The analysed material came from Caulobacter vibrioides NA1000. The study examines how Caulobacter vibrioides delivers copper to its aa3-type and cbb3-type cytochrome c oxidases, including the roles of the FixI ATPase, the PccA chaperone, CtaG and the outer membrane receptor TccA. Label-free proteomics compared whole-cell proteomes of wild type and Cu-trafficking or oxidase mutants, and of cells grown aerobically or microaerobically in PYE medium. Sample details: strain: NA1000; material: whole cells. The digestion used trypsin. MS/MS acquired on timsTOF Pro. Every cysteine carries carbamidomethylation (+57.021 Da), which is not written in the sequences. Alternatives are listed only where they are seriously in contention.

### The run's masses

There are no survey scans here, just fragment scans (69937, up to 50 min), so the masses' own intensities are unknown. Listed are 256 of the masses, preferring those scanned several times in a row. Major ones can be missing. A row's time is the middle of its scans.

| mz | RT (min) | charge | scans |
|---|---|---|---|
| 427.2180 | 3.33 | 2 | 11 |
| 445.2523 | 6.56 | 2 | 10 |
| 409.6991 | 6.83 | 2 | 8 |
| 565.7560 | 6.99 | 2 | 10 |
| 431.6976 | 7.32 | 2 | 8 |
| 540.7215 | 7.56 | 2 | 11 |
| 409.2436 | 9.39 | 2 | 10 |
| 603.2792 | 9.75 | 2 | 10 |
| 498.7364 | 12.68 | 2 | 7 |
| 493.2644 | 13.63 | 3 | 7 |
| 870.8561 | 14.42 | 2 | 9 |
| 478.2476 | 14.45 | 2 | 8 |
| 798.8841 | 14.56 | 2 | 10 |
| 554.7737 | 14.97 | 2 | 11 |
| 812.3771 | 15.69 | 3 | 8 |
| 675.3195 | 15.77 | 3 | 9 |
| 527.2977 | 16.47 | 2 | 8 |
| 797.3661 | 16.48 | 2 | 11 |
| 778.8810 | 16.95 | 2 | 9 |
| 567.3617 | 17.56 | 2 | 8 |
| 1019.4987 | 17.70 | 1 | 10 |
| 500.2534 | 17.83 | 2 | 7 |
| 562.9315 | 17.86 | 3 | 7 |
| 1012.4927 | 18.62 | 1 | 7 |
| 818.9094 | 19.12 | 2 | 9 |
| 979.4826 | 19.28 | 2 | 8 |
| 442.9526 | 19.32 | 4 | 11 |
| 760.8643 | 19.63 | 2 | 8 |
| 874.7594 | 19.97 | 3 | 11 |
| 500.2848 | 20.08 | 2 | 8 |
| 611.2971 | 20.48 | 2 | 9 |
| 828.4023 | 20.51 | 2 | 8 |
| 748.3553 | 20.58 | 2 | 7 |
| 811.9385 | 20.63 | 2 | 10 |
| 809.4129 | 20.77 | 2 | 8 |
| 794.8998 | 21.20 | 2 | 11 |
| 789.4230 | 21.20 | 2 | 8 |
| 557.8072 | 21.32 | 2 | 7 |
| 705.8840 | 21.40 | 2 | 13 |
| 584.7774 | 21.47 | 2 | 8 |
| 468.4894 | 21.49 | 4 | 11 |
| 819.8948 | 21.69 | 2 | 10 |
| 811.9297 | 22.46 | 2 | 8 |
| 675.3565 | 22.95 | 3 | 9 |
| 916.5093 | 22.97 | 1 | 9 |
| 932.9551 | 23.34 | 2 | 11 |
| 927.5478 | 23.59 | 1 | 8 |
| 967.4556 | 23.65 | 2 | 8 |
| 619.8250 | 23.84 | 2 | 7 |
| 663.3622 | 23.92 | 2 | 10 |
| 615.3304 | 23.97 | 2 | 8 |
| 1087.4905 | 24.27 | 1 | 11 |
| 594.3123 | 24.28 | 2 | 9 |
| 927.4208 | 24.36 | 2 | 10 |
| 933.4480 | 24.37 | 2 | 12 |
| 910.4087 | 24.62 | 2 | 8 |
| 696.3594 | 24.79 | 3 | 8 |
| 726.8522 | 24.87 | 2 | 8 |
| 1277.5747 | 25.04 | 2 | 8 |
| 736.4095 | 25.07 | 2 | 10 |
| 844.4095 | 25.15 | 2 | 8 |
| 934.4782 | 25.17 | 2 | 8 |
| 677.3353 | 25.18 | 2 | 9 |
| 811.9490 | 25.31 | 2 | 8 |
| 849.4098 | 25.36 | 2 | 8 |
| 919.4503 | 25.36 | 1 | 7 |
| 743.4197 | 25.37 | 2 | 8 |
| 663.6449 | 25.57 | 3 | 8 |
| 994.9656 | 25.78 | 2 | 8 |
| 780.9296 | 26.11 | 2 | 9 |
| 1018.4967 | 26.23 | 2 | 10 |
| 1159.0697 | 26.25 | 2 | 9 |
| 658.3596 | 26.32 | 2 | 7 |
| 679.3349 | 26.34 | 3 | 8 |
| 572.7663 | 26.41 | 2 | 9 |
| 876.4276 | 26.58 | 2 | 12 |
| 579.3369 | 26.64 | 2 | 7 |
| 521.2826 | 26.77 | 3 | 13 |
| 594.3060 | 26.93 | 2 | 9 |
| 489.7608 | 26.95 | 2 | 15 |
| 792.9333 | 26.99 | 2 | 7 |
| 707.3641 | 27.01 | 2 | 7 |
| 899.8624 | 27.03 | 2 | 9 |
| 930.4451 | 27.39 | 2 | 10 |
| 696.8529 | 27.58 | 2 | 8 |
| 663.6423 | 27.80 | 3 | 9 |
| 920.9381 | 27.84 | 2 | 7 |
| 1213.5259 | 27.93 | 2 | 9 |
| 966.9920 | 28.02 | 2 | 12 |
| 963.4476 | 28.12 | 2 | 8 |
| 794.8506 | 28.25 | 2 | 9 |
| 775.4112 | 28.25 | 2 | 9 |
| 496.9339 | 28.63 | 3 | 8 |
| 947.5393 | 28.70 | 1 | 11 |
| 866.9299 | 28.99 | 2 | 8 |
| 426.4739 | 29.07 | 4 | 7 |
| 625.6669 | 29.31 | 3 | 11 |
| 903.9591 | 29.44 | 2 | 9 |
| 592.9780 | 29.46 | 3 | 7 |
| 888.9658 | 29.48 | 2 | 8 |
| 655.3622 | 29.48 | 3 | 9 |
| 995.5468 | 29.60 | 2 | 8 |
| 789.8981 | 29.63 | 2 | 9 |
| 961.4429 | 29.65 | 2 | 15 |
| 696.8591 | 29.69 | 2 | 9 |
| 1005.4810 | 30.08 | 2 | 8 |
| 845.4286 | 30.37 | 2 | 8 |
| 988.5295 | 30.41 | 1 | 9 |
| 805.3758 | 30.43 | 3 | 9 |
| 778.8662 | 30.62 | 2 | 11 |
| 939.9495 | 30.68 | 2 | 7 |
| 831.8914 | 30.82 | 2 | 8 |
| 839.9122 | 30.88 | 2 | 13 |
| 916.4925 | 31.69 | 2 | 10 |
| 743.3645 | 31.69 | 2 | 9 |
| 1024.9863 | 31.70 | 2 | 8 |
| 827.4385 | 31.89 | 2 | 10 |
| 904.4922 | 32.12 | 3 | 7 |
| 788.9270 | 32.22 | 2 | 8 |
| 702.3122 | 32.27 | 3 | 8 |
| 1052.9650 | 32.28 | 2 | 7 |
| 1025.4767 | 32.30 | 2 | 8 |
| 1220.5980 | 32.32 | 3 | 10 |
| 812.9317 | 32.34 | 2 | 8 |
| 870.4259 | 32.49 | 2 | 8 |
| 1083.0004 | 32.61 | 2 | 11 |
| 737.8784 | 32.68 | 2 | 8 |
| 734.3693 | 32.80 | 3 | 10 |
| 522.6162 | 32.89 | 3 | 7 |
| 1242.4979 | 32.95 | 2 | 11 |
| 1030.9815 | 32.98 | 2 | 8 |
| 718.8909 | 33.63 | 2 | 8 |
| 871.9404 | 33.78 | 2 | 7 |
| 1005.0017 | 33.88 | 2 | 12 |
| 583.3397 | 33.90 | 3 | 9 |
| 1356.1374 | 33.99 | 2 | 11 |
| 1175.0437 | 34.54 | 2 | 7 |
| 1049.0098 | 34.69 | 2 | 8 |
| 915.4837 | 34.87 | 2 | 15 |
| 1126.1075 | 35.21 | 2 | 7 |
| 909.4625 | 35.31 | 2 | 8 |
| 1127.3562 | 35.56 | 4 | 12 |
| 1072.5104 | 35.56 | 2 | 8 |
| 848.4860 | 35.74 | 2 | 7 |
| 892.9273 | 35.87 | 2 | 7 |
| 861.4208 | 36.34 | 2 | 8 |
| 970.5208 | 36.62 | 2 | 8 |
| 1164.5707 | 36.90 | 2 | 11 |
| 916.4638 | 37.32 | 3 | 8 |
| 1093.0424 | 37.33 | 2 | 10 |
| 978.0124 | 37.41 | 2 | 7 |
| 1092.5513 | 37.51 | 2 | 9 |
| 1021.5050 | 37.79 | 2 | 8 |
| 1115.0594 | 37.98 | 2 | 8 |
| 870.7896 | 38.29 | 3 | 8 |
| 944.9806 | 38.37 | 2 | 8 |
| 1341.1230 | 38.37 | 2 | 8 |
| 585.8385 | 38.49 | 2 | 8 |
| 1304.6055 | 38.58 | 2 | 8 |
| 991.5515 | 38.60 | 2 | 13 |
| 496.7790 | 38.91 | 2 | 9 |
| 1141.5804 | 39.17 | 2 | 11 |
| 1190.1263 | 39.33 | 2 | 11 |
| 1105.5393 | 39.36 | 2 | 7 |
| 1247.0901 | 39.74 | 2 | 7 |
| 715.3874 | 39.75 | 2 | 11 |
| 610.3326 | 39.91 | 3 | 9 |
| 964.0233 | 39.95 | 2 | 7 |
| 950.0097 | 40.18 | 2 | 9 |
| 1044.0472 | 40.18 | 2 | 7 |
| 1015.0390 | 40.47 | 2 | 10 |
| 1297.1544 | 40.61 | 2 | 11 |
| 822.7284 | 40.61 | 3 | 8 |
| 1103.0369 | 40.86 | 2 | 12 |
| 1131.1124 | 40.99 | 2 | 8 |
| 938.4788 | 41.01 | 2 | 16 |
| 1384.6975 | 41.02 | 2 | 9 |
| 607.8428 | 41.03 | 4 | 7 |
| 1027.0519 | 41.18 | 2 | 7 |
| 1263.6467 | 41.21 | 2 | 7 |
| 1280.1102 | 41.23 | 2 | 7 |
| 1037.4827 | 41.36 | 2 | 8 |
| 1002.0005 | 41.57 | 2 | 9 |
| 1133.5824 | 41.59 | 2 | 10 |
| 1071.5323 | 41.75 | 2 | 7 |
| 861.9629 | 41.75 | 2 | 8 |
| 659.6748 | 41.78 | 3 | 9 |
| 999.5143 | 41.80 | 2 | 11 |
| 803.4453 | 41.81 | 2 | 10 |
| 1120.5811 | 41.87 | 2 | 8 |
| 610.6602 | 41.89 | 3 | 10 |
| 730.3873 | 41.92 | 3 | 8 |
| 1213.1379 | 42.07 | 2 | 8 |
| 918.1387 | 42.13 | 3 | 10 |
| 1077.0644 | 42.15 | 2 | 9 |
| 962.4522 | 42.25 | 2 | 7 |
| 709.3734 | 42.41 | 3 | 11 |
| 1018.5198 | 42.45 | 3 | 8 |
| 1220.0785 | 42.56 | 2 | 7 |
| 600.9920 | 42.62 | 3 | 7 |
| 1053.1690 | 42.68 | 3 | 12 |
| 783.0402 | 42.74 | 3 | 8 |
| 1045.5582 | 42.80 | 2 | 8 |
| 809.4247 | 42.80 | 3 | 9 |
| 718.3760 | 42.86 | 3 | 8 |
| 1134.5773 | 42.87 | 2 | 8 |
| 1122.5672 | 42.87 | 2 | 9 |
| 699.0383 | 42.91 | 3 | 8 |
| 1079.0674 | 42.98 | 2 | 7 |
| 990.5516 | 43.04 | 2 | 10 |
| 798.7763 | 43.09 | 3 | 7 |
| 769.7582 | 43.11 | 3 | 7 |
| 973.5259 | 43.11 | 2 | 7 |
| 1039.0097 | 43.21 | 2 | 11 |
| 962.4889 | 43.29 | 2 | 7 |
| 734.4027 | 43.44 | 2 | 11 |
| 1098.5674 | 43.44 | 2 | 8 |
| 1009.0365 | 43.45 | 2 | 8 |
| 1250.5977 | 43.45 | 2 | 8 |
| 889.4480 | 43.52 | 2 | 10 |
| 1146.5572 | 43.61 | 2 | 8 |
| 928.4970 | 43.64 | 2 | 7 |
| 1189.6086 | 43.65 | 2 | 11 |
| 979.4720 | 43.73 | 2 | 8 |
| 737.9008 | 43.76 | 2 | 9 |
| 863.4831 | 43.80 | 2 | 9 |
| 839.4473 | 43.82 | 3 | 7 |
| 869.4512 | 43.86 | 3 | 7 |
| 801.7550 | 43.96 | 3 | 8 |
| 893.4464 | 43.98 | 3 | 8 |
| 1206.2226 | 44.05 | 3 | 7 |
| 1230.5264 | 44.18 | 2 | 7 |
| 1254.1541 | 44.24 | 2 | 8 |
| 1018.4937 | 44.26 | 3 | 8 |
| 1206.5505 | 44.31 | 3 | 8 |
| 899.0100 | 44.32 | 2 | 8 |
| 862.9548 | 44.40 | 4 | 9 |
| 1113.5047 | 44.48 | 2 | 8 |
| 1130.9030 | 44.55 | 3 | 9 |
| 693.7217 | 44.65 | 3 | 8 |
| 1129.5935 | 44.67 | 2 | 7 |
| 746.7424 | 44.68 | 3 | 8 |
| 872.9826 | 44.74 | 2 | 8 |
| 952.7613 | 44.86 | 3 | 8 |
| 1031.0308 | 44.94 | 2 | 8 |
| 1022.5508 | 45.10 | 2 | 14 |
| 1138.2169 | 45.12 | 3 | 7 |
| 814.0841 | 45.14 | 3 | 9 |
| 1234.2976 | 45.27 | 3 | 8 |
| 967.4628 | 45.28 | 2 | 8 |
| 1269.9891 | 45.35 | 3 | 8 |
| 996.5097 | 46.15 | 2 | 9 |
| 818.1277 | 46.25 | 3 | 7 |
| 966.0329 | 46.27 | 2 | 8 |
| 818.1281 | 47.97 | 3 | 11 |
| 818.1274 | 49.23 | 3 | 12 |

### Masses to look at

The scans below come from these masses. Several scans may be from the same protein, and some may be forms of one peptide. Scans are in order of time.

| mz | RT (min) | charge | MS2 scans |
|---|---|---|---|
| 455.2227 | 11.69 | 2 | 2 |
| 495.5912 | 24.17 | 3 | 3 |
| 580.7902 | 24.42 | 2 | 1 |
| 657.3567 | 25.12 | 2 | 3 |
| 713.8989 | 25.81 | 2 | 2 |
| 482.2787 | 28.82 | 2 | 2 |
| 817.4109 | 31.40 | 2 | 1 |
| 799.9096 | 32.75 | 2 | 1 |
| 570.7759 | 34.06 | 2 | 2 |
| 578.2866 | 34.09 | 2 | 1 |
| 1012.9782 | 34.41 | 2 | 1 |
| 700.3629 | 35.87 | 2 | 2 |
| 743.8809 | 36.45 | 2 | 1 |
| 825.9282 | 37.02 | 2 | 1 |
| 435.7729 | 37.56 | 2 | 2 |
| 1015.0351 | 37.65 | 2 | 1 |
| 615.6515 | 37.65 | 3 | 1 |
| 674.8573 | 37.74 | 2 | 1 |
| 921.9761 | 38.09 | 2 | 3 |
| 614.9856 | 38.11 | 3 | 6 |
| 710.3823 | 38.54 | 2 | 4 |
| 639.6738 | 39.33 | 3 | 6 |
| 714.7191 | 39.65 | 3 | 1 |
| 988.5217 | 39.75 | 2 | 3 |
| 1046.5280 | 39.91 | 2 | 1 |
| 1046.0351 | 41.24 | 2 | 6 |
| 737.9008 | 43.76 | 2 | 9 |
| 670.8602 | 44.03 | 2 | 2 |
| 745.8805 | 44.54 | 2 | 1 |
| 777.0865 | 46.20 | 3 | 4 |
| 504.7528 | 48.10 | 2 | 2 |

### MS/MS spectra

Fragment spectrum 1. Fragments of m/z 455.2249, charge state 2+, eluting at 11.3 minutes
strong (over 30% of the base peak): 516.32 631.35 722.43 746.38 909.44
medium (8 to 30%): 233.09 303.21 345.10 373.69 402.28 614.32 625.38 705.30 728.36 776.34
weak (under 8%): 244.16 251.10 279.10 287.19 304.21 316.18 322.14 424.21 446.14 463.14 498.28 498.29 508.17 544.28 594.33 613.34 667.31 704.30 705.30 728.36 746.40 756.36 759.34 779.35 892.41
Fragment annotation:
| m/z | ion |
|---|---|
| 303.21 | y2 +KR |
| 402.28 | y3 +V |
| 516.32 | y4 +N |
| 631.35 | y5 +D |
| 316.18 | y5^2+ |
| 746.38 | y6 +D |
| 373.69 | y6^2+ |
| 279.10 | b2 +YD |
| 508.17 | b4 +DN |
| 613.34 | y5-H2O |
| 614.32 | y5-NH3 |
| 728.36 | y6-H2O |
| 251.10 | a2 |
| 909.44 | precursor |
Peptide candidates:
1. YDDNVKR	0.99

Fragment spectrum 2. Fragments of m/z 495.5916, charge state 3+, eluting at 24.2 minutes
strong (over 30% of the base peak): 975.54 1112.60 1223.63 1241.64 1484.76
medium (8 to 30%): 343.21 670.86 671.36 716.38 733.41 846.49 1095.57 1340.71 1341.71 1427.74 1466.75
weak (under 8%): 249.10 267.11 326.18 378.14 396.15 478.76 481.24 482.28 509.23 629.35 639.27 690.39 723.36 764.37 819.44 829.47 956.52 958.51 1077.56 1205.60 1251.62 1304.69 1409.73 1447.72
Fragment annotation:
| m/z | ion |
|---|---|
| 343.21 | y3 +PAR |
| 733.41 | y6 +SFR |
| 846.49 | y7 +I |
| 975.54 | y8 +E |
| 1112.60 | y9 +H |
| 1241.64 | y10 +E |
| 1340.71 | y11 +V |
| 670.86 | y11^2+ |
| 1427.74 | y12 +S |
| 639.27 | b6 |
| 326.18 | y3-NH3 |
| 482.28 | y4-NH3 |
| 629.35 | y5-NH3 |
| 716.38 | y6-NH3 |
| 829.47 | y7-NH3 |
| 958.51 | y8-NH3 |
| 1095.57 | y9-NH3 |
| 1223.63 | y10-H2O |
| 1409.73 | y12-H2O |
| 1484.76 | precursor |
| 249.10 | int(EH-H2O) |
| 267.11 | int(EH) |
| 378.14 | int(EHE-H2O) |
| 396.15 | int(EHE) |
| 671.36 | y11^2+ isotope |
Peptide candidates:
1. GSVEHEISFRPAR	0.99

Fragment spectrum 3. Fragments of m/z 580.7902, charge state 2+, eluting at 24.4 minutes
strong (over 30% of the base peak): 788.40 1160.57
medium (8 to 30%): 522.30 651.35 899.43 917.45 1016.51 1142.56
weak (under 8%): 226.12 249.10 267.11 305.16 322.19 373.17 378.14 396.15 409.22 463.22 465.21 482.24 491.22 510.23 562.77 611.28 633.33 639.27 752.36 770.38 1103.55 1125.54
Compared with scan 2, the neutral mass is about 324.19 Da lighter. Shared peaks include that scan's b6. Shifted by that mass: that scan's y6 to 409.22 (y3 here), y7 to 522.30 (y4 here), y8 to 651.35 (y5 here), y9 to 788.40 (y6 here), y10 to 917.45 (y7 here).
Fragment annotation:
| m/z | ion |
|---|---|
| 322.19 | y2 +FR |
| 409.22 | y3 +S |
| 522.30 | y4 +I |
| 651.35 | y5 +E |
| 788.40 | y6 +H |
| 917.45 | y7 +E |
| 1016.51 | y8 +V |
| 1103.55 | y9 +S |
| 373.17 | b4 |
| 510.23 | b5 +H |
| 639.27 | b6 +E |
| 752.36 | b7 +I |
| 305.16 | y2-NH3 |
| 633.33 | y5-H2O |
| 899.43 | y7-H2O |
| 226.12 | b3-H2O |
| 482.24 | a5 |
| 611.28 | a6 |
| 1160.57 | precursor |
| 249.10 | int(EH-H2O) |
| 267.11 | int(EH) |
| 378.14 | int(EHE-H2O) |
| 396.15 | int(EHE) |
Peptide candidates:
1. GSVEHEISFR	0.99

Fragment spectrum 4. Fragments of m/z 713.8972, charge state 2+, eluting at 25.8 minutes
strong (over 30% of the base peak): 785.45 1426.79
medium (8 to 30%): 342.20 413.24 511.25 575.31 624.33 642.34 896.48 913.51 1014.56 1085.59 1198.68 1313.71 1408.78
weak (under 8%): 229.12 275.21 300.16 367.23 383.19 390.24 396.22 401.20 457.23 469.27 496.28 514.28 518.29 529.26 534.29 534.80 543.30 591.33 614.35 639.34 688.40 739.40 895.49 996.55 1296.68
Fragment annotation:
| m/z | ion |
|---|---|
| 275.21 | y2 +KK |
| 390.24 | y3 +D |
| 518.29 | y4 +Q |
| 575.31 | y5 +G |
| 688.40 | y6 +I |
| 785.45 | y7 +P |
| 913.51 | y8 +Q |
| 1014.56 | y9 +T |
| 1085.59 | y10 +A |
| 543.30 | y10^2+ |
| 1198.68 | y11 +L |
| 1313.71 | y12 +D |
| 229.12 | b2 +ID |
| 342.20 | b3 +L |
| 413.24 | b4 +A |
| 514.28 | b5 +T |
| 642.34 | b6 +Q |
| 739.40 | b7 +P |
| 895.49 | y8-H2O |
| 896.48 | y8-NH3 |
| 996.55 | y9-H2O |
| 534.29 | y10-H2O^2+ |
| 591.33 | y11-NH3^2+ |
| 1296.68 | y12-NH3 |
| 496.28 | b5-H2O |
| 624.33 | b6-H2O |
| 614.35 | a6 |
| 1426.79 | precursor |
| 300.16 | int(DLA) |
| 396.22 | int(QPIG) |
| 401.20 | int(DLAT) |
| 511.25 | int(PIGQD) |
| 639.34 | int(PIGQDK) |
| 534.80 | y10-H2O^2+ isotope |
Peptide candidates:
1. IDLATQPIGQDKK	0.99

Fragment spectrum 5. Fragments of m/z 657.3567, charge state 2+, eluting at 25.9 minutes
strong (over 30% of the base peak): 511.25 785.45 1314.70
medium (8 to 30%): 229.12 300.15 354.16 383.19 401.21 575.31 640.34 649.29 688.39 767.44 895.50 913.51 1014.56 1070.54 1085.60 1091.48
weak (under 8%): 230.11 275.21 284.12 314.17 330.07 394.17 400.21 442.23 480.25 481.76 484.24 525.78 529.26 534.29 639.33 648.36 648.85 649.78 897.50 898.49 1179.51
Relative to scan 4, this peptide measures about 113.08 Da lighter. Recurring here: that scan's y2, y5, y6, y7, y8, y9 and y10. Moved by the same mass: scan 4's b3 to 229.12 (b2 here), b4 to 300.15 (b3 here), b5 to 401.21 (b4 here), b6 to 529.26 (b5 here).
Fragment annotation:
| m/z | ion |
|---|---|
| 275.21 | y2 +KK |
| 575.31 | y5 +GQD |
| 688.39 | y6 +I |
| 785.45 | y7 +P |
| 913.51 | y8 +Q |
| 1014.56 | y9 +T |
| 1085.60 | y10 +A |
| 229.12 | b2 +DL |
| 300.15 | b3 +A |
| 401.21 | b4 +T |
| 529.26 | b5 +Q |
| 767.44 | y7-H2O |
| 895.50 | y8-H2O |
| 534.29 | y10-H2O^2+ |
| 383.19 | b4-H2O |
| 511.25 | b5-H2O |
| 648.36 | precursor-H2O^2+ |
| 230.11 | int(TQ) |
| 648.85 | precursor-H2O^2+ isotope |
Peptide candidates:
1. DLATQPIGQDKK	0.99

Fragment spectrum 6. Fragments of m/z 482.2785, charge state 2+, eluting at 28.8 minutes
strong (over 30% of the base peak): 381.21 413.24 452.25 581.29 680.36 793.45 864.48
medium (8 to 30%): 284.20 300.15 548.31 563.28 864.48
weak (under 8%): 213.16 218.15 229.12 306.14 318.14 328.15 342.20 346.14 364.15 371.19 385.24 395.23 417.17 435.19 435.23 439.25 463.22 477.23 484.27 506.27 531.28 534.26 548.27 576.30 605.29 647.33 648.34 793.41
Fragment annotation:
| m/z | ion |
|---|---|
| 218.15 | y2 +AK |
| 381.21 | y3 +Y |
| 452.25 | y4 +A |
| 581.29 | y5 +E |
| 680.36 | y6 +V |
| 793.45 | y7 +L |
| 864.48 | y8 +A |
| 284.20 | b3 +VAL |
| 435.23 | y4-NH3 |
| 563.28 | y5-H2O |
| 213.16 | int(LV) |
| 300.15 | int(VEA) |
| 342.20 | int(LVE) |
| 364.15 | int(EAY) |
| 413.24 | int(ALVE) |
| 435.19 | int(EAYA) |
| 463.22 | int(VEAY) |
Peptide candidates:
1. VALVEAYAK	0.99

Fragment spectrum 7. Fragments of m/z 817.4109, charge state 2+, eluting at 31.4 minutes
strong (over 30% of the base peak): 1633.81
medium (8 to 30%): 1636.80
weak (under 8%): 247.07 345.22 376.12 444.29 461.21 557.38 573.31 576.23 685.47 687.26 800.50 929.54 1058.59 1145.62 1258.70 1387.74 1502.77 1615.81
Fragment annotation:
| m/z | ion |
|---|---|
| 345.22 | y3 +VAR |
| 444.29 | y4 +V |
| 557.38 | y5 +L |
| 685.47 | y6 +K |
| 800.50 | y7 +D |
| 929.54 | y8 +E |
| 1058.59 | y9 +E |
| 1145.62 | y10 +S |
| 573.31 | y10^2+ |
| 1258.70 | y11 +L |
| 1387.74 | y12 +E |
| 1502.77 | y13 +D |
| 247.07 | b2 +MD |
| 376.12 | b3 +E |
| 576.23 | b5 +LS |
| 687.26 | b6-H2O |
| 1633.81 | precursor |
Peptide candidates:
1. MDELSEEDKLVVAR	0.99

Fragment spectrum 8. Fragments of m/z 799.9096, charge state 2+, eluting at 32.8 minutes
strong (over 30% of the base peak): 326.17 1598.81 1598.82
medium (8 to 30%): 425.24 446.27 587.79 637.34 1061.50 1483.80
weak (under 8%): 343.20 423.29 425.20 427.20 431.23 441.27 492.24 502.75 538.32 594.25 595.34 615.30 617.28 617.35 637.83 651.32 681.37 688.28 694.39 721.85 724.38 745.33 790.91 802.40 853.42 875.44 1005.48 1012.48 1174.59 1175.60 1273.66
Fragment annotation:
| m/z | ion |
|---|---|
| 446.27 | y4 |
| 875.44 | y7 +EHY |
| 1061.50 | y9 +GE |
| 1174.59 | y10 +I |
| 587.79 | y10^2+ |
| 1273.66 | y11 +V |
| 637.34 | y11^2+ |
| 1483.80 | y13 +PL |
| 326.17 | b3 +DPL |
| 425.24 | b4 +V |
| 538.32 | b5 +I |
| 595.34 | b6 +G |
| 724.38 | b7 +E |
| 853.42 | b8 +E |
| 790.91 | precursor-H2O^2+ |
| 1598.82 | precursor |
| 1175.60 | y10 isotope |
Peptide candidates:
1. DPLVIGEEHYTVAR	0.99

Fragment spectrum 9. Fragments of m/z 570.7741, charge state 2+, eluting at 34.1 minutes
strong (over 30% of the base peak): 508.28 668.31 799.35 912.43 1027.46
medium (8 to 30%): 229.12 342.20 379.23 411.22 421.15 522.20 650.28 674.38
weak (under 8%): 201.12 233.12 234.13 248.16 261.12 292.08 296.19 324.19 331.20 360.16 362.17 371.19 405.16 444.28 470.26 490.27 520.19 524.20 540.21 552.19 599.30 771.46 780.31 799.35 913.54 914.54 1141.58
Fragment annotation:
| m/z | ion |
|---|---|
| 248.16 | y2 +TK |
| 411.22 | y3 +Y |
| 508.28 | y4 +P |
| 668.31 | y5 +C |
| 799.35 | y6 +M |
| 912.43 | y7 +L |
| 1027.46 | y8 +D |
| 229.12 | b2 +ID |
| 342.20 | b3 +L |
| 490.27 | y4-H2O |
| 324.19 | b3-H2O |
| 201.12 | a2 |
| 261.12 | int(PY) |
| 292.08 | int(MC) |
| 360.16 | int(DLM) |
| 362.17 | int(PYT) |
| 405.16 | int(LMC) |
| 421.15 | int(CPY) |
| 520.19 | int(DLMC) |
| 522.20 | int(CPYT) |
| 552.19 | int(MCPY) |
Peptide candidates:
1. IDLMCPYTK	0.99

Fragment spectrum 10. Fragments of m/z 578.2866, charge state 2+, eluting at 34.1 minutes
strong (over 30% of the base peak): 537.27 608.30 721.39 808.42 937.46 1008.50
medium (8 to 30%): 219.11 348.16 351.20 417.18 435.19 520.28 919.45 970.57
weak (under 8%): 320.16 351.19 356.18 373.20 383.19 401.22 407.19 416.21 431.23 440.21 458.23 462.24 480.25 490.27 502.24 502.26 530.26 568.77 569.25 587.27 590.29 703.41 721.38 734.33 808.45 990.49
Fragment annotation:
| m/z | ion |
|---|---|
| 351.20 | y3 +FGK |
| 480.25 | y4 +E |
| 537.27 | y5 +G |
| 608.30 | y6 +A |
| 721.39 | y7 +L |
| 808.42 | y8 +S |
| 937.46 | y9 +E |
| 1008.50 | y10 +A |
| 219.11 | b2 +FA |
| 348.16 | b3 +E |
| 435.19 | b4 +S |
| 462.24 | y4-H2O |
| 590.29 | y6-H2O |
| 919.45 | y9-H2O |
| 990.49 | y10-H2O |
| 417.18 | b4-H2O |
| 530.26 | b5-H2O |
| 320.16 | a3 |
| 407.19 | a4 |
Peptide candidates:
1. FAESLAGEFGK	0.99

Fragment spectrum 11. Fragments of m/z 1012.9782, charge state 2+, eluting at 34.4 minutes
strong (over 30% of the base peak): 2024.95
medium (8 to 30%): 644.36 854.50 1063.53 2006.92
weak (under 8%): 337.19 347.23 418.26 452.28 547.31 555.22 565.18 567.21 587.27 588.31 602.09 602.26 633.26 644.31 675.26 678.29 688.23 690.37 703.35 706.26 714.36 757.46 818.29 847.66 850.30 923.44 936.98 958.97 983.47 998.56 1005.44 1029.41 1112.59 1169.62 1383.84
Fragment annotation:
| m/z | ion |
|---|---|
| 347.23 | y3 +ISK |
| 418.26 | y4 +A |
| 547.31 | y5 +E |
| 644.36 | y6 +P |
| 854.50 | y8 +PL |
| 998.56 | y10 +SG |
| 1112.59 | y11 +N |
| 1169.62 | y12 +G |
| 2024.95 | precursor |
Peptide candidates:
1. YGCTTCIGNSGPLPEAISK	0.99

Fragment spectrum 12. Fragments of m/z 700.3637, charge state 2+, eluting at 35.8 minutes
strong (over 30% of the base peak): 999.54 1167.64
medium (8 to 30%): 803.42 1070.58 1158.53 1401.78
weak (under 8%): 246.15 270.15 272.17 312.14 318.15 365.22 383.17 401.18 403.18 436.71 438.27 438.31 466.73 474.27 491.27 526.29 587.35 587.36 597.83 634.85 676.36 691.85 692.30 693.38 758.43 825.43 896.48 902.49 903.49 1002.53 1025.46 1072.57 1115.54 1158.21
Fragment annotation:
| m/z | ion |
|---|---|
| 246.15 | y2 +AR |
| 474.27 | y4 +VE |
| 587.35 | y5 +I |
| 803.42 | y7 +TD |
| 902.49 | y8 +V |
| 999.54 | y9 +P |
| 1070.58 | y10 +A |
| 1167.64 | y11 +P |
| 634.85 | y12^2+ +T |
| 401.18 | b4 |
| 491.27 | y9-H2O^2+ |
| 312.14 | b3-H2O |
| 383.17 | b4-H2O |
| 691.85 | precursor-NH3^2+ |
| 270.15 | int(TPA) |
| 526.29 | int(PVTDI) |
Peptide candidates:
1. MTPAPVTDIVEAR	0.99

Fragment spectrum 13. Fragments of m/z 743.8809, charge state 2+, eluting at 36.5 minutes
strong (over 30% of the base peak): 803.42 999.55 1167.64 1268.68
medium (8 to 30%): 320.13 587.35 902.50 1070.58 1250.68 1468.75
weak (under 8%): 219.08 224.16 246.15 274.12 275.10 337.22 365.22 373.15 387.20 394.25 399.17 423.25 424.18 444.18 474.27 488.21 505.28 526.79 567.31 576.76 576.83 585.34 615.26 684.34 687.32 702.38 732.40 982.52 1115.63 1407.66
Relative to scan 12, the neutral mass is about 87.03 Da heavier. Shared peaks include scan 12's y2, y4, y5, y7, y8, y9, y10 and y11. Moved by the same mass: that scan's b4 to 488.21 (b5 here).
Fragment annotation:
| m/z | ion |
|---|---|
| 246.15 | y2 +AR |
| 474.27 | y4 +VE |
| 587.35 | y5 +I |
| 702.38 | y6 +D |
| 803.42 | y7 +T |
| 902.50 | y8 +V |
| 999.55 | y9 +P |
| 1070.58 | y10 +A |
| 1167.64 | y11 +P |
| 1268.68 | y12 +T |
| 320.13 | b3 +SMT |
| 488.21 | b5 +PA |
| 684.34 | b7 +PV |
| 982.52 | y9-NH3 |
| 526.79 | y10-H2O^2+ |
| 1250.68 | y12-H2O |
| 399.17 | b4-H2O |
| 365.22 | int(PAPV) |
Peptide candidates:
1. SMTPAPVTDIVEAR	0.99

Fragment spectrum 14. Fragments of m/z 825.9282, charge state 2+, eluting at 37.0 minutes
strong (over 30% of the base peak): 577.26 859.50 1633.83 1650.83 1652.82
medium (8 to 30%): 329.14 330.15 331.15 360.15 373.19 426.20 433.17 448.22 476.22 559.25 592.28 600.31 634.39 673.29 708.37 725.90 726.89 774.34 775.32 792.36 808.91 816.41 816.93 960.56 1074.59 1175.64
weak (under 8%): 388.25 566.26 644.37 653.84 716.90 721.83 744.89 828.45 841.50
Fragment annotation:
| m/z | ion |
|---|---|
| 634.39 | y5 |
| 859.50 | y8 +PGA |
| 960.56 | y9 +T |
| 1074.59 | y10 +N |
| 1175.64 | y11 +T |
| 725.90 | y13^2+ +QF |
| 329.14 | b3 +AEQ |
| 476.22 | b4 +F |
| 577.26 | b5 +T |
| 792.36 | b7 +NT |
| 559.25 | b5-H2O |
| 673.29 | b6-H2O |
| 774.34 | b7-H2O |
| 775.32 | b7-NH3 |
| 448.22 | a4 |
| 816.93 | precursor-H2O^2+ |
| 373.19 | int(PGAF) |
| 600.31 | int(PGAFVQ) |
Peptide candidates:
1. AEQFTNTPGAFVQLK	0.99

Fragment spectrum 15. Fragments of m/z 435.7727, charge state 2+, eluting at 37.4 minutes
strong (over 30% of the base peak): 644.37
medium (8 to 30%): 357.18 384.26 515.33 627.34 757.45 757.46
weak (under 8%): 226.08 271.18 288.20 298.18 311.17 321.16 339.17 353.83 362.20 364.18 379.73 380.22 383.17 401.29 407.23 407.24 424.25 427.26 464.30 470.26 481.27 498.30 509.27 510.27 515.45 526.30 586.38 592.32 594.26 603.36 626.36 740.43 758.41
Fragment annotation:
| m/z | ion |
|---|---|
| 401.29 | y3 +LLR |
| 515.33 | y4 +N |
| 644.37 | y5 +E |
| 757.46 | y6 +L |
| 470.26 | b4 |
| 271.18 | y2-NH3 |
| 384.26 | y3-NH3 |
| 498.30 | y4-NH3 |
| 626.36 | y5-H2O |
| 627.34 | y5-NH3 |
| 740.43 | y6-NH3 |
| 427.26 | precursor-NH3^2+ |
| 339.17 | int(LEN-H2O) |
| 357.18 | int(LEN) |
Peptide candidates:
1. LLENLLR	0.99

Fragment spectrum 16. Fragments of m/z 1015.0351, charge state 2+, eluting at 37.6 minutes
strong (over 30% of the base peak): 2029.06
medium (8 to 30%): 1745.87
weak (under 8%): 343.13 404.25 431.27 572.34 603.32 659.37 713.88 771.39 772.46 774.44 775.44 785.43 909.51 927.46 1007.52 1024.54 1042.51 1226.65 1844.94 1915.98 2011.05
Fragment annotation:
| m/z | ion |
|---|---|
| 404.25 | y4 |
| 572.34 | y6 +PA |
| 659.37 | y7 +S |
| 772.46 | y8 +I |
| 909.51 | y9 +H |
| 1024.54 | y10 +D |
| 1226.65 | y12 +TT |
| 713.88 | y14^2+ +SI |
| 771.39 | y15^2+ +D |
| 1745.87 | y17 +FG |
| 1844.94 | y18 +V |
| 1915.98 | y19 +A |
| 431.27 | b4 |
| 603.32 | b6 +GD |
| 1007.52 | y10-NH3 |
| 785.43 | b8-H2O |
| 2029.06 | precursor |
Peptide candidates:
1. LAVFGDSITTDHISPAGSIK	0.99

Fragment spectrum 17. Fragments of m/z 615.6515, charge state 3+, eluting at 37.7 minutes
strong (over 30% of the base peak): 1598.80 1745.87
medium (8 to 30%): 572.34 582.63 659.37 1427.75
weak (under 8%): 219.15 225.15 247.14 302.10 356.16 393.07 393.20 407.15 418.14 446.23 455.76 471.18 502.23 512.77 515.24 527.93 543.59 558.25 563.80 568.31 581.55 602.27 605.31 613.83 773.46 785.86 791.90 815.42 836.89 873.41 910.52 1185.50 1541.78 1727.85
Relative to scan 16, this peptide measures about 184.12 Da lighter. The peaks in common include that scan's y6, y7 and y17. Moved by the same mass: that scan's b4 to 247.14 (b2 here).
Fragment annotation:
| m/z | ion |
|---|---|
| 572.34 | y6 |
| 659.37 | y7 +S |
| 512.77 | y10^2+ +DHI |
| 613.83 | y12^2+ +TT |
| 1541.78 | y15 +DSI |
| 1598.80 | y16 +G |
| 1745.87 | y17 +F |
| 582.63 | y17^3+ |
| 247.14 | b2 +VF |
| 605.31 | y12-NH3^2+ |
| 1727.85 | y17-H2O |
| 219.15 | a2 |
| 407.15 | int(FGDS) |
Peptide candidates:
1. VFGDSITTDHISPAGSIK	0.90

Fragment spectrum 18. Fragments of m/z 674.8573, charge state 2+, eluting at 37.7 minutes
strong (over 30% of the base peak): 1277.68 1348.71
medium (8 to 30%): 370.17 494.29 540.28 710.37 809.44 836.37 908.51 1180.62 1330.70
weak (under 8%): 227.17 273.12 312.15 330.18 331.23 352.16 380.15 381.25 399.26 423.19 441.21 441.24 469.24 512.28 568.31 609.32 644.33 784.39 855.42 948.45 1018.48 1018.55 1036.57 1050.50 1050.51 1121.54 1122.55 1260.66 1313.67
Fragment annotation:
| m/z | ion |
|---|---|
| 331.23 | y3 +LAK |
| 494.29 | y4 +Y |
| 609.32 | y5 +D |
| 710.37 | y6 +T |
| 809.44 | y7 +V |
| 908.51 | y8 +V |
| 1036.57 | y9 +Q |
| 1180.62 | y11 +GS |
| 1277.68 | y12 +P |
| 441.21 | b5 |
| 540.28 | b6 +V |
| 855.42 | b9 +VTD |
| 1018.48 | b10 +Y |
| 1018.55 | y9-H2O |
| 423.19 | b5-H2O |
| 512.28 | a6 |
| 1348.71 | precursor |
| 273.12 | int(GSQ) |
| 370.17 | int(PGSQ) |
| 469.24 | int(PGSQV) |
| 568.31 | int(PGSQVV) |
Peptide candidates:
1. APGSQVVTDYLAK	0.99

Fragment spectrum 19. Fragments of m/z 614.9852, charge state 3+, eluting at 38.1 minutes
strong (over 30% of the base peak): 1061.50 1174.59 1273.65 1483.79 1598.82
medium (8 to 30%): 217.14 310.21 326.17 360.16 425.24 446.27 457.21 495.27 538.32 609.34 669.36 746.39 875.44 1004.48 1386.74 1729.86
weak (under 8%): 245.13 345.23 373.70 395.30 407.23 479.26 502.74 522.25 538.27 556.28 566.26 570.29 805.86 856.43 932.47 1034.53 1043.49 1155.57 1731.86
Compared with scan 8, the neutral mass is about 244.13 Da heavier. The peaks in common include that scan's y4, y7, y9, y10, y11 and y13. Shifted by that mass: that scan's b3 to 570.29 (b5 here), b4 to 669.36 (b6 here).
Fragment annotation:
| m/z | ion |
|---|---|
| 345.23 | y3 +VAR |
| 446.27 | y4 +T |
| 609.34 | y5 +Y |
| 746.39 | y6 +H |
| 373.70 | y6^2+ |
| 875.44 | y7 +E |
| 1004.48 | y8 +E |
| 502.74 | y8^2+ |
| 1061.50 | y9 +G |
| 1174.59 | y10 +I |
| 1273.65 | y11 +V |
| 1386.74 | y12 +L |
| 1483.79 | y13 +P |
| 495.27 | y13^3+ |
| 1598.82 | y14 +D |
| 1729.86 | y15 +M |
| 245.13 | b2 +IM |
| 360.16 | b3 +D |
| 457.21 | b4 +P |
| 570.29 | b5 +L |
| 669.36 | b6 +V |
| 1043.49 | y9-H2O |
| 522.25 | y9-H2O^2+ |
| 856.43 | y15-H2O^2+ |
| 217.14 | a2 |
| 310.21 | int(PLV) |
| 326.17 | int(DPL) |
| 425.24 | int(DPLV) |
Peptide candidates:
1. IMDPLVIGEEHYTVAR	0.99

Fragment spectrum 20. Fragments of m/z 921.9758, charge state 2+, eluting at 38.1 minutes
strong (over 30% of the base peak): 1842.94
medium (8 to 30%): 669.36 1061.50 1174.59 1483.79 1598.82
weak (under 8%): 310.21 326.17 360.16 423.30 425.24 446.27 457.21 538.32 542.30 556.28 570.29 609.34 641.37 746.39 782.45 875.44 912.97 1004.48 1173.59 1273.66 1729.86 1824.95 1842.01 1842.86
The same neutral mass as scan 19, at another charge and at about the same time. Shared peaks include scan 19's y7, y8, y9, y10, y11, y13, y14 and y15.
Fragment annotation:
| m/z | ion |
|---|---|
| 446.27 | y4 |
| 609.34 | y5 +Y |
| 746.39 | y6 +H |
| 875.44 | y7 +E |
| 1004.48 | y8 +E |
| 1061.50 | y9 +G |
| 1174.59 | y10 +I |
| 1273.66 | y11 +V |
| 1483.79 | y13 +PL |
| 1598.82 | y14 +D |
| 1729.86 | y15 +M |
| 360.16 | b3 +IMD |
| 457.21 | b4 +P |
| 570.29 | b5 +L |
| 669.36 | b6 +V |
| 782.45 | b7 +I |
| 542.30 | a5 |
| 641.37 | a6 |
| 912.97 | precursor-H2O^2+ |
| 1842.94 | precursor |
| 310.21 | int(PLV) |
| 423.30 | int(PLVI) |
| 425.24 | int(DPLV) |
Peptide candidates:
1. IMDPLVIGEEHYTVAR	0.99

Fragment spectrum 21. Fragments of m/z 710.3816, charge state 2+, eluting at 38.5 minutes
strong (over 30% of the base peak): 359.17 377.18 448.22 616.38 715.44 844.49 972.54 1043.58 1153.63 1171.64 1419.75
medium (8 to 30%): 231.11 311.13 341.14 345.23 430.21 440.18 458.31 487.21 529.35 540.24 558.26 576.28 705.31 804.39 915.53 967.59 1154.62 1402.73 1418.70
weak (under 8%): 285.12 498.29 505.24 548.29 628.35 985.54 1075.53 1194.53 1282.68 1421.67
Fragment annotation:
| m/z | ion |
|---|---|
| 345.23 | y3 +LGR |
| 458.31 | y4 +L |
| 529.35 | y5 +A |
| 616.38 | y6 +S |
| 715.44 | y7 +V |
| 844.49 | y8 +E |
| 915.53 | y9 +A |
| 972.54 | y10 +G |
| 1043.58 | y11 +A |
| 1171.64 | y12 +Q |
| 377.18 | b3 +FTQ |
| 448.22 | b4 +A |
| 505.24 | b5 +G |
| 576.28 | b6 +A |
| 705.31 | b7 +E |
| 804.39 | b8 +V |
| 1075.53 | b11 +SAL |
| 1153.63 | y12-H2O |
| 1154.62 | y12-NH3 |
| 231.11 | b2-H2O |
| 359.17 | b3-H2O |
| 430.21 | b4-H2O |
| 558.26 | b6-H2O |
| 1419.75 | precursor |
Peptide candidates:
1. FTQAGAEVSALLGR	0.99

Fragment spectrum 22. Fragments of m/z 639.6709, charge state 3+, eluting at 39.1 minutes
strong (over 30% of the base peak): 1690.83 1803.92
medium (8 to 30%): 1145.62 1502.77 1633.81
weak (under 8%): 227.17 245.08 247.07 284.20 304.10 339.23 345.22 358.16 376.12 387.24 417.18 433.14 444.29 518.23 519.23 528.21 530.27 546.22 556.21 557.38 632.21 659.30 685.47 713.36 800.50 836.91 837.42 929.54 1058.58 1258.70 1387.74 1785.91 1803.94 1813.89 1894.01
Relative to scan 7, this peptide measures about 283.18 Da heavier. Recurring here: scan 7's y6, y7, y8, y9, y10, y11, y12 and y13. Shifted by that mass: scan 7's b2 to 530.27 (b5 here), b3 to 659.30 (b6 here).
Fragment annotation:
| m/z | ion |
|---|---|
| 345.22 | y3 +VAR |
| 444.29 | y4 +V |
| 557.38 | y5 +L |
| 685.47 | y6 +K |
| 800.50 | y7 +D |
| 929.54 | y8 +E |
| 1058.58 | y9 +E |
| 1145.62 | y10 +S |
| 1258.70 | y11 +L |
| 1387.74 | y12 +E |
| 1502.77 | y13 +D |
| 1633.81 | y14 +M |
| 1690.83 | y15 +G |
| 1803.92 | y16 +L |
| 227.17 | b2 +IL |
| 284.20 | b3 +G |
| 530.27 | b5 +MD |
| 659.30 | b6 +E |
| 836.91 | y15-H2O^2+ |
| 1785.91 | y16-H2O |
| 245.08 | int(DE) |
| 247.07 | int(MD) |
| 304.10 | int(GMD) |
| 358.16 | int(DEL) |
| 376.12 | int(MDE) |
| 417.18 | int(LGMD) |
| 433.14 | int(GMDE) |
Peptide candidates:
1. ILGMDELSEEDKLVVAR	0.99

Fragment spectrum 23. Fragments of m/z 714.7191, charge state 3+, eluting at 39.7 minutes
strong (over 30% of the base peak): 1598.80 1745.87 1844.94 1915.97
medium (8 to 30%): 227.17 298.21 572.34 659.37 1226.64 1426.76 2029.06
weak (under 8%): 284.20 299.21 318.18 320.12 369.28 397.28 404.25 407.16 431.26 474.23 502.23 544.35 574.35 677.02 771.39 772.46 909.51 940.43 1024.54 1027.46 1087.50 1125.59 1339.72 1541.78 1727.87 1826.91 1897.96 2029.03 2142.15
Relative to scan 16, this peptide measures about 113.08 Da heavier. Shared peaks include that scan's y8, y9, y10, y12, y15^2+, y17, y18 and y19. Moved by the same mass: scan 16's b4 to 544.35 (b5 here).
Fragment annotation:
| m/z | ion |
|---|---|
| 404.25 | y4 |
| 572.34 | y6 +PA |
| 659.37 | y7 +S |
| 772.46 | y8 +I |
| 909.51 | y9 +H |
| 1024.54 | y10 +D |
| 1125.59 | y11 +T |
| 1226.64 | y12 +T |
| 1339.72 | y13 +I |
| 1426.76 | y14 +S |
| 1541.78 | y15 +D |
| 771.39 | y15^2+ |
| 1598.80 | y16 +G |
| 1745.87 | y17 +F |
| 1844.94 | y18 +V |
| 1915.97 | y19 +A |
| 2029.06 | y20 +L |
| 677.02 | y20^3+ |
| 227.17 | b2 +IL |
| 298.21 | b3 +A |
| 397.28 | b4 +V |
| 544.35 | b5 +F |
| 1727.87 | y17-H2O |
| 1826.91 | y18-H2O |
| 1897.96 | y19-H2O |
| 369.28 | a4 |
| 2142.15 | precursor |
| 284.20 | int(LAV) |
| 318.18 | int(AVF) |
| 320.12 | int(FGD) |
| 407.16 | int(FGDS) |
| 431.26 | int(LAVF) |
Peptide candidates:
1. ILAVFGDSITTDHISPAGSIK	0.99

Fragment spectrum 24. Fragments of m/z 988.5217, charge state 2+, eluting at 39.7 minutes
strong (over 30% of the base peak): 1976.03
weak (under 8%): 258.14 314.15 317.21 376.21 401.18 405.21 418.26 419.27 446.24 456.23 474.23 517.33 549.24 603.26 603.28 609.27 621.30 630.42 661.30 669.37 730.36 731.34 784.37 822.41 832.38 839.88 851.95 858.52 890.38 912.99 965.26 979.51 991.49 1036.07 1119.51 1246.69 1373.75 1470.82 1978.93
Fragment annotation:
| m/z | ion |
|---|---|
| 317.21 | y3 +GIK |
| 418.26 | y4 +T |
| 517.33 | y5 +V |
| 630.42 | y6 +L |
| 858.52 | y8 +EV |
| 1373.75 | y13 |
| 474.23 | b5 |
| 603.28 | b6 +E |
| 731.34 | b7 +Q |
| 832.38 | b8 +T |
| 851.95 | y16-H2O^2+ |
| 456.23 | b5-H2O |
| 446.24 | a5 |
| 979.51 | precursor-H2O^2+ |
| 258.14 | int(VTG) |
Peptide candidates:
1. APSFAEQTNTAEVLVTGIK	0.99

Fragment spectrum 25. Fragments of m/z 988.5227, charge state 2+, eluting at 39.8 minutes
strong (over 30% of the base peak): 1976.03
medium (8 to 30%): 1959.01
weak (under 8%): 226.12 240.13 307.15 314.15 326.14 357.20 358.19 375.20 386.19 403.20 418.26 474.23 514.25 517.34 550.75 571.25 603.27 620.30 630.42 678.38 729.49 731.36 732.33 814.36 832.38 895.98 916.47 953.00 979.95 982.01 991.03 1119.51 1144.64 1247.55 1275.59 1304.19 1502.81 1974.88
Same precursor as scan 24 and at about the same time. Shared peaks include scan 24's b5, b6, b8, y4, y5 and y6.
Fragment annotation:
| m/z | ion |
|---|---|
| 418.26 | y4 |
| 517.34 | y5 +V |
| 630.42 | y6 +L |
| 729.49 | y7 +V |
| 1502.81 | y14 |
| 953.00 | y18^2+ |
| 403.20 | b4 |
| 474.23 | b5 +A |
| 603.27 | b6 +E |
| 832.38 | b8 +QT |
| 1247.55 | b12 |
| 678.38 | y13-H2O^2+ |
| 375.20 | a4 |
| 1976.03 | precursor |
Peptide candidates:
1. APSFAEQTNTAEVLVTGIK	0.99

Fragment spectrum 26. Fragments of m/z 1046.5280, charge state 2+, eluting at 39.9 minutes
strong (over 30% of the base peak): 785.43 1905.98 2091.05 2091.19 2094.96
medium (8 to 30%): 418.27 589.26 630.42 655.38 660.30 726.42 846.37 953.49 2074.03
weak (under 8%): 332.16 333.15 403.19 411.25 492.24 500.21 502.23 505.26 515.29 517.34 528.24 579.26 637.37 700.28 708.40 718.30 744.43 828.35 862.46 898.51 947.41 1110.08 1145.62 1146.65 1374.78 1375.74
Against scan 25, this peptide measures about 116.01 Da heavier. The peaks in common include scan 25's y4, y5 and y6.
Fragment annotation:
| m/z | ion |
|---|---|
| 418.27 | y4 |
| 517.34 | y5 +V |
| 630.42 | y6 +L |
| 1145.62 | y11 |
| 1905.98 | y18 |
| 953.49 | y18^2+ |
| 589.26 | b6 |
| 718.30 | b7 +E |
| 846.37 | b8 +Q |
| 947.41 | b9 +T |
| 500.21 | b5-H2O |
| 700.28 | b7-H2O |
| 828.35 | b8-H2O |
| 332.16 | int(PSF) |
| 660.30 | int(PSFAEQ) |
Peptide candidates:
1. DAPSFAEQTN(deam)TAEVLVTGIK	0.80

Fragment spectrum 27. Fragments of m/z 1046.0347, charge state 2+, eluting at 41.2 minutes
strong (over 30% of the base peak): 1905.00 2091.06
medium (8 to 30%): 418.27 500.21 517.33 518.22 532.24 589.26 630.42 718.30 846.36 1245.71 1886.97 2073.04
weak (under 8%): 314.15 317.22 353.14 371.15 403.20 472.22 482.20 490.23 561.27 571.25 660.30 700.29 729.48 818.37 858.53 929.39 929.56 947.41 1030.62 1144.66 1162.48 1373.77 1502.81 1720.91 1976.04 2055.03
Relative to scan 25, this peptide measures about 115.02 Da heavier. Recurring here: scan 25's y4, y5, y6, y7 and y14. Moved by the same mass: that scan's b4 to 518.22 (b5 here), b5 to 589.26 (b6 here), b6 to 718.30 (b7 here), b8 to 947.41 (b9 here).
Fragment annotation:
| m/z | ion |
|---|---|
| 317.22 | y3 +GIK |
| 418.27 | y4 +T |
| 517.33 | y5 +V |
| 630.42 | y6 +L |
| 729.48 | y7 +V |
| 858.53 | y8 +E |
| 929.56 | y9 +A |
| 1030.62 | y10 +T |
| 1144.66 | y11 +N |
| 1245.71 | y12 +T |
| 1373.77 | y13 +Q |
| 1502.81 | y14 +E |
| 1720.91 | y16 +FA |
| 1905.00 | y18 +PS |
| 1976.04 | y19 +A |
| 371.15 | b4 |
| 518.22 | b5 +F |
| 589.26 | b6 +A |
| 718.30 | b7 +E |
| 846.36 | b8 +Q |
| 947.41 | b9 +T |
| 1886.97 | y18-H2O |
| 353.14 | b4-H2O |
| 500.21 | b5-H2O |
| 571.25 | b6-H2O |
| 700.29 | b7-H2O |
| 929.39 | b9-H2O |
| 490.23 | a5 |
| 561.27 | a6 |
| 818.37 | a8 |
| 2091.06 | precursor |
| 403.20 | int(APSF) |
| 532.24 | int(PSFAE) |
| 660.30 | int(PSFAEQ) |
Peptide candidates:
1. DAPSFAEQTNTAEVLVTGIK	0.99

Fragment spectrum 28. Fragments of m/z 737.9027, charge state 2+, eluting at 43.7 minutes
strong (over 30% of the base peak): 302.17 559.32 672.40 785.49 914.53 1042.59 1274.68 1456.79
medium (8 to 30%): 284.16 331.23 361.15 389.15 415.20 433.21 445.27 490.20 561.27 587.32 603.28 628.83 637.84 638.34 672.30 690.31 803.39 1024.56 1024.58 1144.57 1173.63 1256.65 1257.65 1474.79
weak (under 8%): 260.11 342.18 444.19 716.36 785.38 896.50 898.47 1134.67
Fragment annotation:
| m/z | ion |
|---|---|
| 331.23 | y3 +IAK |
| 445.27 | y4 +N |
| 559.32 | y5 +N |
| 672.40 | y6 +I |
| 785.49 | y7 +L |
| 914.53 | y8 +E |
| 1042.59 | y9 +Q |
| 1173.63 | y10 +M |
| 587.32 | y10^2+ |
| 1274.68 | y11 +T |
| 637.84 | y11^2+ |
| 302.17 | b3 +TVT |
| 433.21 | b4 +M |
| 561.27 | b5 +Q |
| 690.31 | b6 +E |
| 803.39 | b7 +L |
| 1144.57 | b10 +INN |
| 1257.65 | b11 +I |
| 1024.58 | y9-H2O |
| 284.16 | b3-H2O |
| 415.20 | b4-H2O |
| 672.30 | b6-H2O |
| 785.38 | b7-H2O |
| 898.47 | b8-H2O |
| 1474.79 | precursor |
| 260.11 | int(MQ) |
| 342.18 | int(INN) |
| 361.15 | int(TMQ) |
| 389.15 | int(MQE) |
| 490.20 | int(TMQE) |
Peptide candidates:
1. TVTMQELINNIAK	0.99

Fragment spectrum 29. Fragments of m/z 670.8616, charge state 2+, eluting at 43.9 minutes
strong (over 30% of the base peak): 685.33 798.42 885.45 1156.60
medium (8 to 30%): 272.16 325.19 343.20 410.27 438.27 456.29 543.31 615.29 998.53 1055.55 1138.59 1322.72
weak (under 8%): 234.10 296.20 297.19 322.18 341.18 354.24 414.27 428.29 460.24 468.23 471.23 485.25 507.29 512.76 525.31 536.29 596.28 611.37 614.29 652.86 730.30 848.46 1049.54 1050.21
Fragment annotation:
| m/z | ion |
|---|---|
| 322.18 | y2 +FR |
| 485.25 | y3 +Y |
| 614.29 | y4 +E |
| 685.33 | y5 +A |
| 798.42 | y6 +I |
| 885.45 | y7 +S |
| 998.53 | y8 +L |
| 1055.55 | y9 +G |
| 1156.60 | y10 +T |
| 343.20 | b4 |
| 456.29 | b5 +L |
| 543.31 | b6 +S |
| 596.28 | y4-H2O |
| 1138.59 | y10-H2O |
| 325.19 | b4-H2O |
| 438.27 | b5-H2O |
| 525.31 | b6-H2O |
| 272.16 | int(LTG) |
Peptide candidates:
1. ALTGLSIAEYFR	0.99

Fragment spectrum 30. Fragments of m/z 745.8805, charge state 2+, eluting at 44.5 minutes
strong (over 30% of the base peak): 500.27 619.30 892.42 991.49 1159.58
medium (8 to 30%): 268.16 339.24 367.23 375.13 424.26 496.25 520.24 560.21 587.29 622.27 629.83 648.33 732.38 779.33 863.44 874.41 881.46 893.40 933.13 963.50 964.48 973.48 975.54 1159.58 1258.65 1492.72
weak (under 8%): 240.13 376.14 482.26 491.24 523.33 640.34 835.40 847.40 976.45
Fragment annotation:
| m/z | ion |
|---|---|
| 500.27 | y5 |
| 587.29 | b5 |
| 835.40 | b7 +FT |
| 892.42 | b8 +G |
| 991.49 | b9 +V |
| 1159.58 | b11 +PA |
| 1258.65 | b12 +V |
| 482.26 | y5-H2O |
| 874.41 | b8-H2O |
| 973.48 | b9-H2O |
| 963.50 | a9 |
| 367.23 | int(VPAV) |
Peptide candidates:
1. VLMQDFTGVPAVVD	0.90

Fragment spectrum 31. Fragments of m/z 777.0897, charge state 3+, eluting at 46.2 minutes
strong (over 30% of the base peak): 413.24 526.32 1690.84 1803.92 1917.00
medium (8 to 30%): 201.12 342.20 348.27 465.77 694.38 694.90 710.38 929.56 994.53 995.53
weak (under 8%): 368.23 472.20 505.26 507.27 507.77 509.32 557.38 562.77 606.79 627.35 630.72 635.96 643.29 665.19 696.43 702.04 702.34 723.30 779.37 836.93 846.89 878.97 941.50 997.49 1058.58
Relative to scan 22, this peptide measures about 412.26 Da heavier. Recurring here: scan 22's y5, y8, y9, y15 and y16.
Fragment annotation:
| m/z | ion |
|---|---|
| 557.38 | y5 |
| 929.56 | y8 +EDK |
| 1058.58 | y9 +E |
| 694.38 | y12^2+ +ELS |
| 1690.84 | y15 +GMD |
| 1803.92 | y16 +L |
| 1917.00 | y17 +I |
| 994.53 | y18^2+ +A |
| 342.20 | b3 +DII |
| 413.24 | b4 +A |
| 526.32 | b5 +I |
| 696.43 | b7 +LG |
| 201.12 | a2 |
Peptide candidates:
1. DIIAILGMDELSEEDKLVVAR	0.90

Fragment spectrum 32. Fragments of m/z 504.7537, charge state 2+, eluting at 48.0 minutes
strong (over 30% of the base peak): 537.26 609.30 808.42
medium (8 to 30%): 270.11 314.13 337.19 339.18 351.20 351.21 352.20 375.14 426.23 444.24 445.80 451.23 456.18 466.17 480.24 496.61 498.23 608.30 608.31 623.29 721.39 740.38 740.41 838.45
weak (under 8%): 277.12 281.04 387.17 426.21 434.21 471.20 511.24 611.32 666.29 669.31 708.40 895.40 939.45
Compared with scan 10, this peptide measures about 147.07 Da lighter. Recurring here: that scan's y3, y4, y5, y6, y7 and y8.
Fragment annotation:
| m/z | ion |
|---|---|
| 351.20 | y3 +FGK |
| 480.24 | y4 +E |
| 537.26 | y5 +G |
| 608.30 | y6 +A |
| 721.39 | y7 +L |
| 808.42 | y8 +S |
| 352.20 | y7-H2O^2+ |
| 270.11 | b3-H2O |
| 511.24 | b6-H2O |
| 277.12 | int(EF) |
Peptide candidates:
1. AESLAGEFGK	0.99

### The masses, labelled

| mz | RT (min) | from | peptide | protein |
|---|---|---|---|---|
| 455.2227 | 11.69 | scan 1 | YDDNVKR | acnA |
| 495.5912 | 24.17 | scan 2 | GSVEHEISFRPAR | acnA |
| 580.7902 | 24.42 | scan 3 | GSVEHEISFR | acnA |
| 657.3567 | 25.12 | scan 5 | DLATQPIGQDKK | acnA |
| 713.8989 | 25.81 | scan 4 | IDLATQPIGQDKK | acnA |
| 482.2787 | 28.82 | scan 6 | VALVEAYAK | acnA |
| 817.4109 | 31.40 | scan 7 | MDELSEEDKLVVAR | atpD |
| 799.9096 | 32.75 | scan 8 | DPLVIGEEHYTVAR | atpD |
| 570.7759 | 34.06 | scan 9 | IDLMCPYTK | atpD |
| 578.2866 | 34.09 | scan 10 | FAESLAGEFGK | acnA |
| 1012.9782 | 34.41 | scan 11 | YGCTTCIGNSGPLPEAISK | acnA |
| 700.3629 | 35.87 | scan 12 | MTPAPVTDIVEAR | acnA |
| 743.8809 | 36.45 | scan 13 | SMTPAPVTDIVEAR | acnA |
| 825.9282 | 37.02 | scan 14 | AEQFTNTPGAFVQLK | atpD |
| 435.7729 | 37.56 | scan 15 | LLENLLR | acnA |
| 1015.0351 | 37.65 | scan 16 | LAVFGDSITTDHISPAGSIK | acnA |
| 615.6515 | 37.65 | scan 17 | VFGDSITTDHISPAGSIK | acnA |
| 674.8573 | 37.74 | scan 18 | APGSQVVTDYLAK | acnA |
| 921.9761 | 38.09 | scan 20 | IMDPLVIGEEHYTVAR | atpD |
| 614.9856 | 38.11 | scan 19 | IMDPLVIGEEHYTVAR | atpD |
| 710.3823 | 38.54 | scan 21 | FTQAGAEVSALLGR | atpD |
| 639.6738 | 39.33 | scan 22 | ILGMDELSEEDKLVVAR | atpD |
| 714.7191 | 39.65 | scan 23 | ILAVFGDSITTDHISPAGSIK | acnA |
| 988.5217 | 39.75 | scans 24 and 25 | APSFAEQTNTAEVLVTGIK | atpD |
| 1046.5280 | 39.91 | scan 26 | DAPSFAEQTN(deam)TAEVLVTGIK (uncertain) | atpD, if the peptide is right |
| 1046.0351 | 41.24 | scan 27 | DAPSFAEQTNTAEVLVTGIK | atpD |
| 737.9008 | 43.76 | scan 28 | TVTMQELINNIAK | atpD |
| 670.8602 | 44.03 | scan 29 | ALTGLSIAEYFR | atpD |
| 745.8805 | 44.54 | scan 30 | VLMQDFTGVPAVVD | acnA |
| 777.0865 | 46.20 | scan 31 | DIIAILGMDELSEEDKLVVAR | atpD |
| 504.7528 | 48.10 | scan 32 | AESLAGEFGK | acnA |

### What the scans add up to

- Scans 1, 2, 3, 4, 5, 6, 10, 11, 12, 13, 15, 16, 17, 18, 23, 30 and 32: 17 peptides of Aconitate hydratase (acnA, A0A0H3CE29). These scans cover residues 46-52, 75-101, 144-150, 339-347, 396-406, 471-483, 500-518, 567-579 and 652-686 of its 895 residues.
- Scans 7, 8, 9, 14, 19, 20, 21, 22, 24, 25, 27, 28, 29 and 31: 12 peptides of ATP synthase subunit beta (atpD, Q9A2V9). These scans cover residues 175-194, 196-204, 219-231, 295-306, 323-336, 419-434, 448-468 and 483-497 of its 539 residues. Scan 26 may belong here too.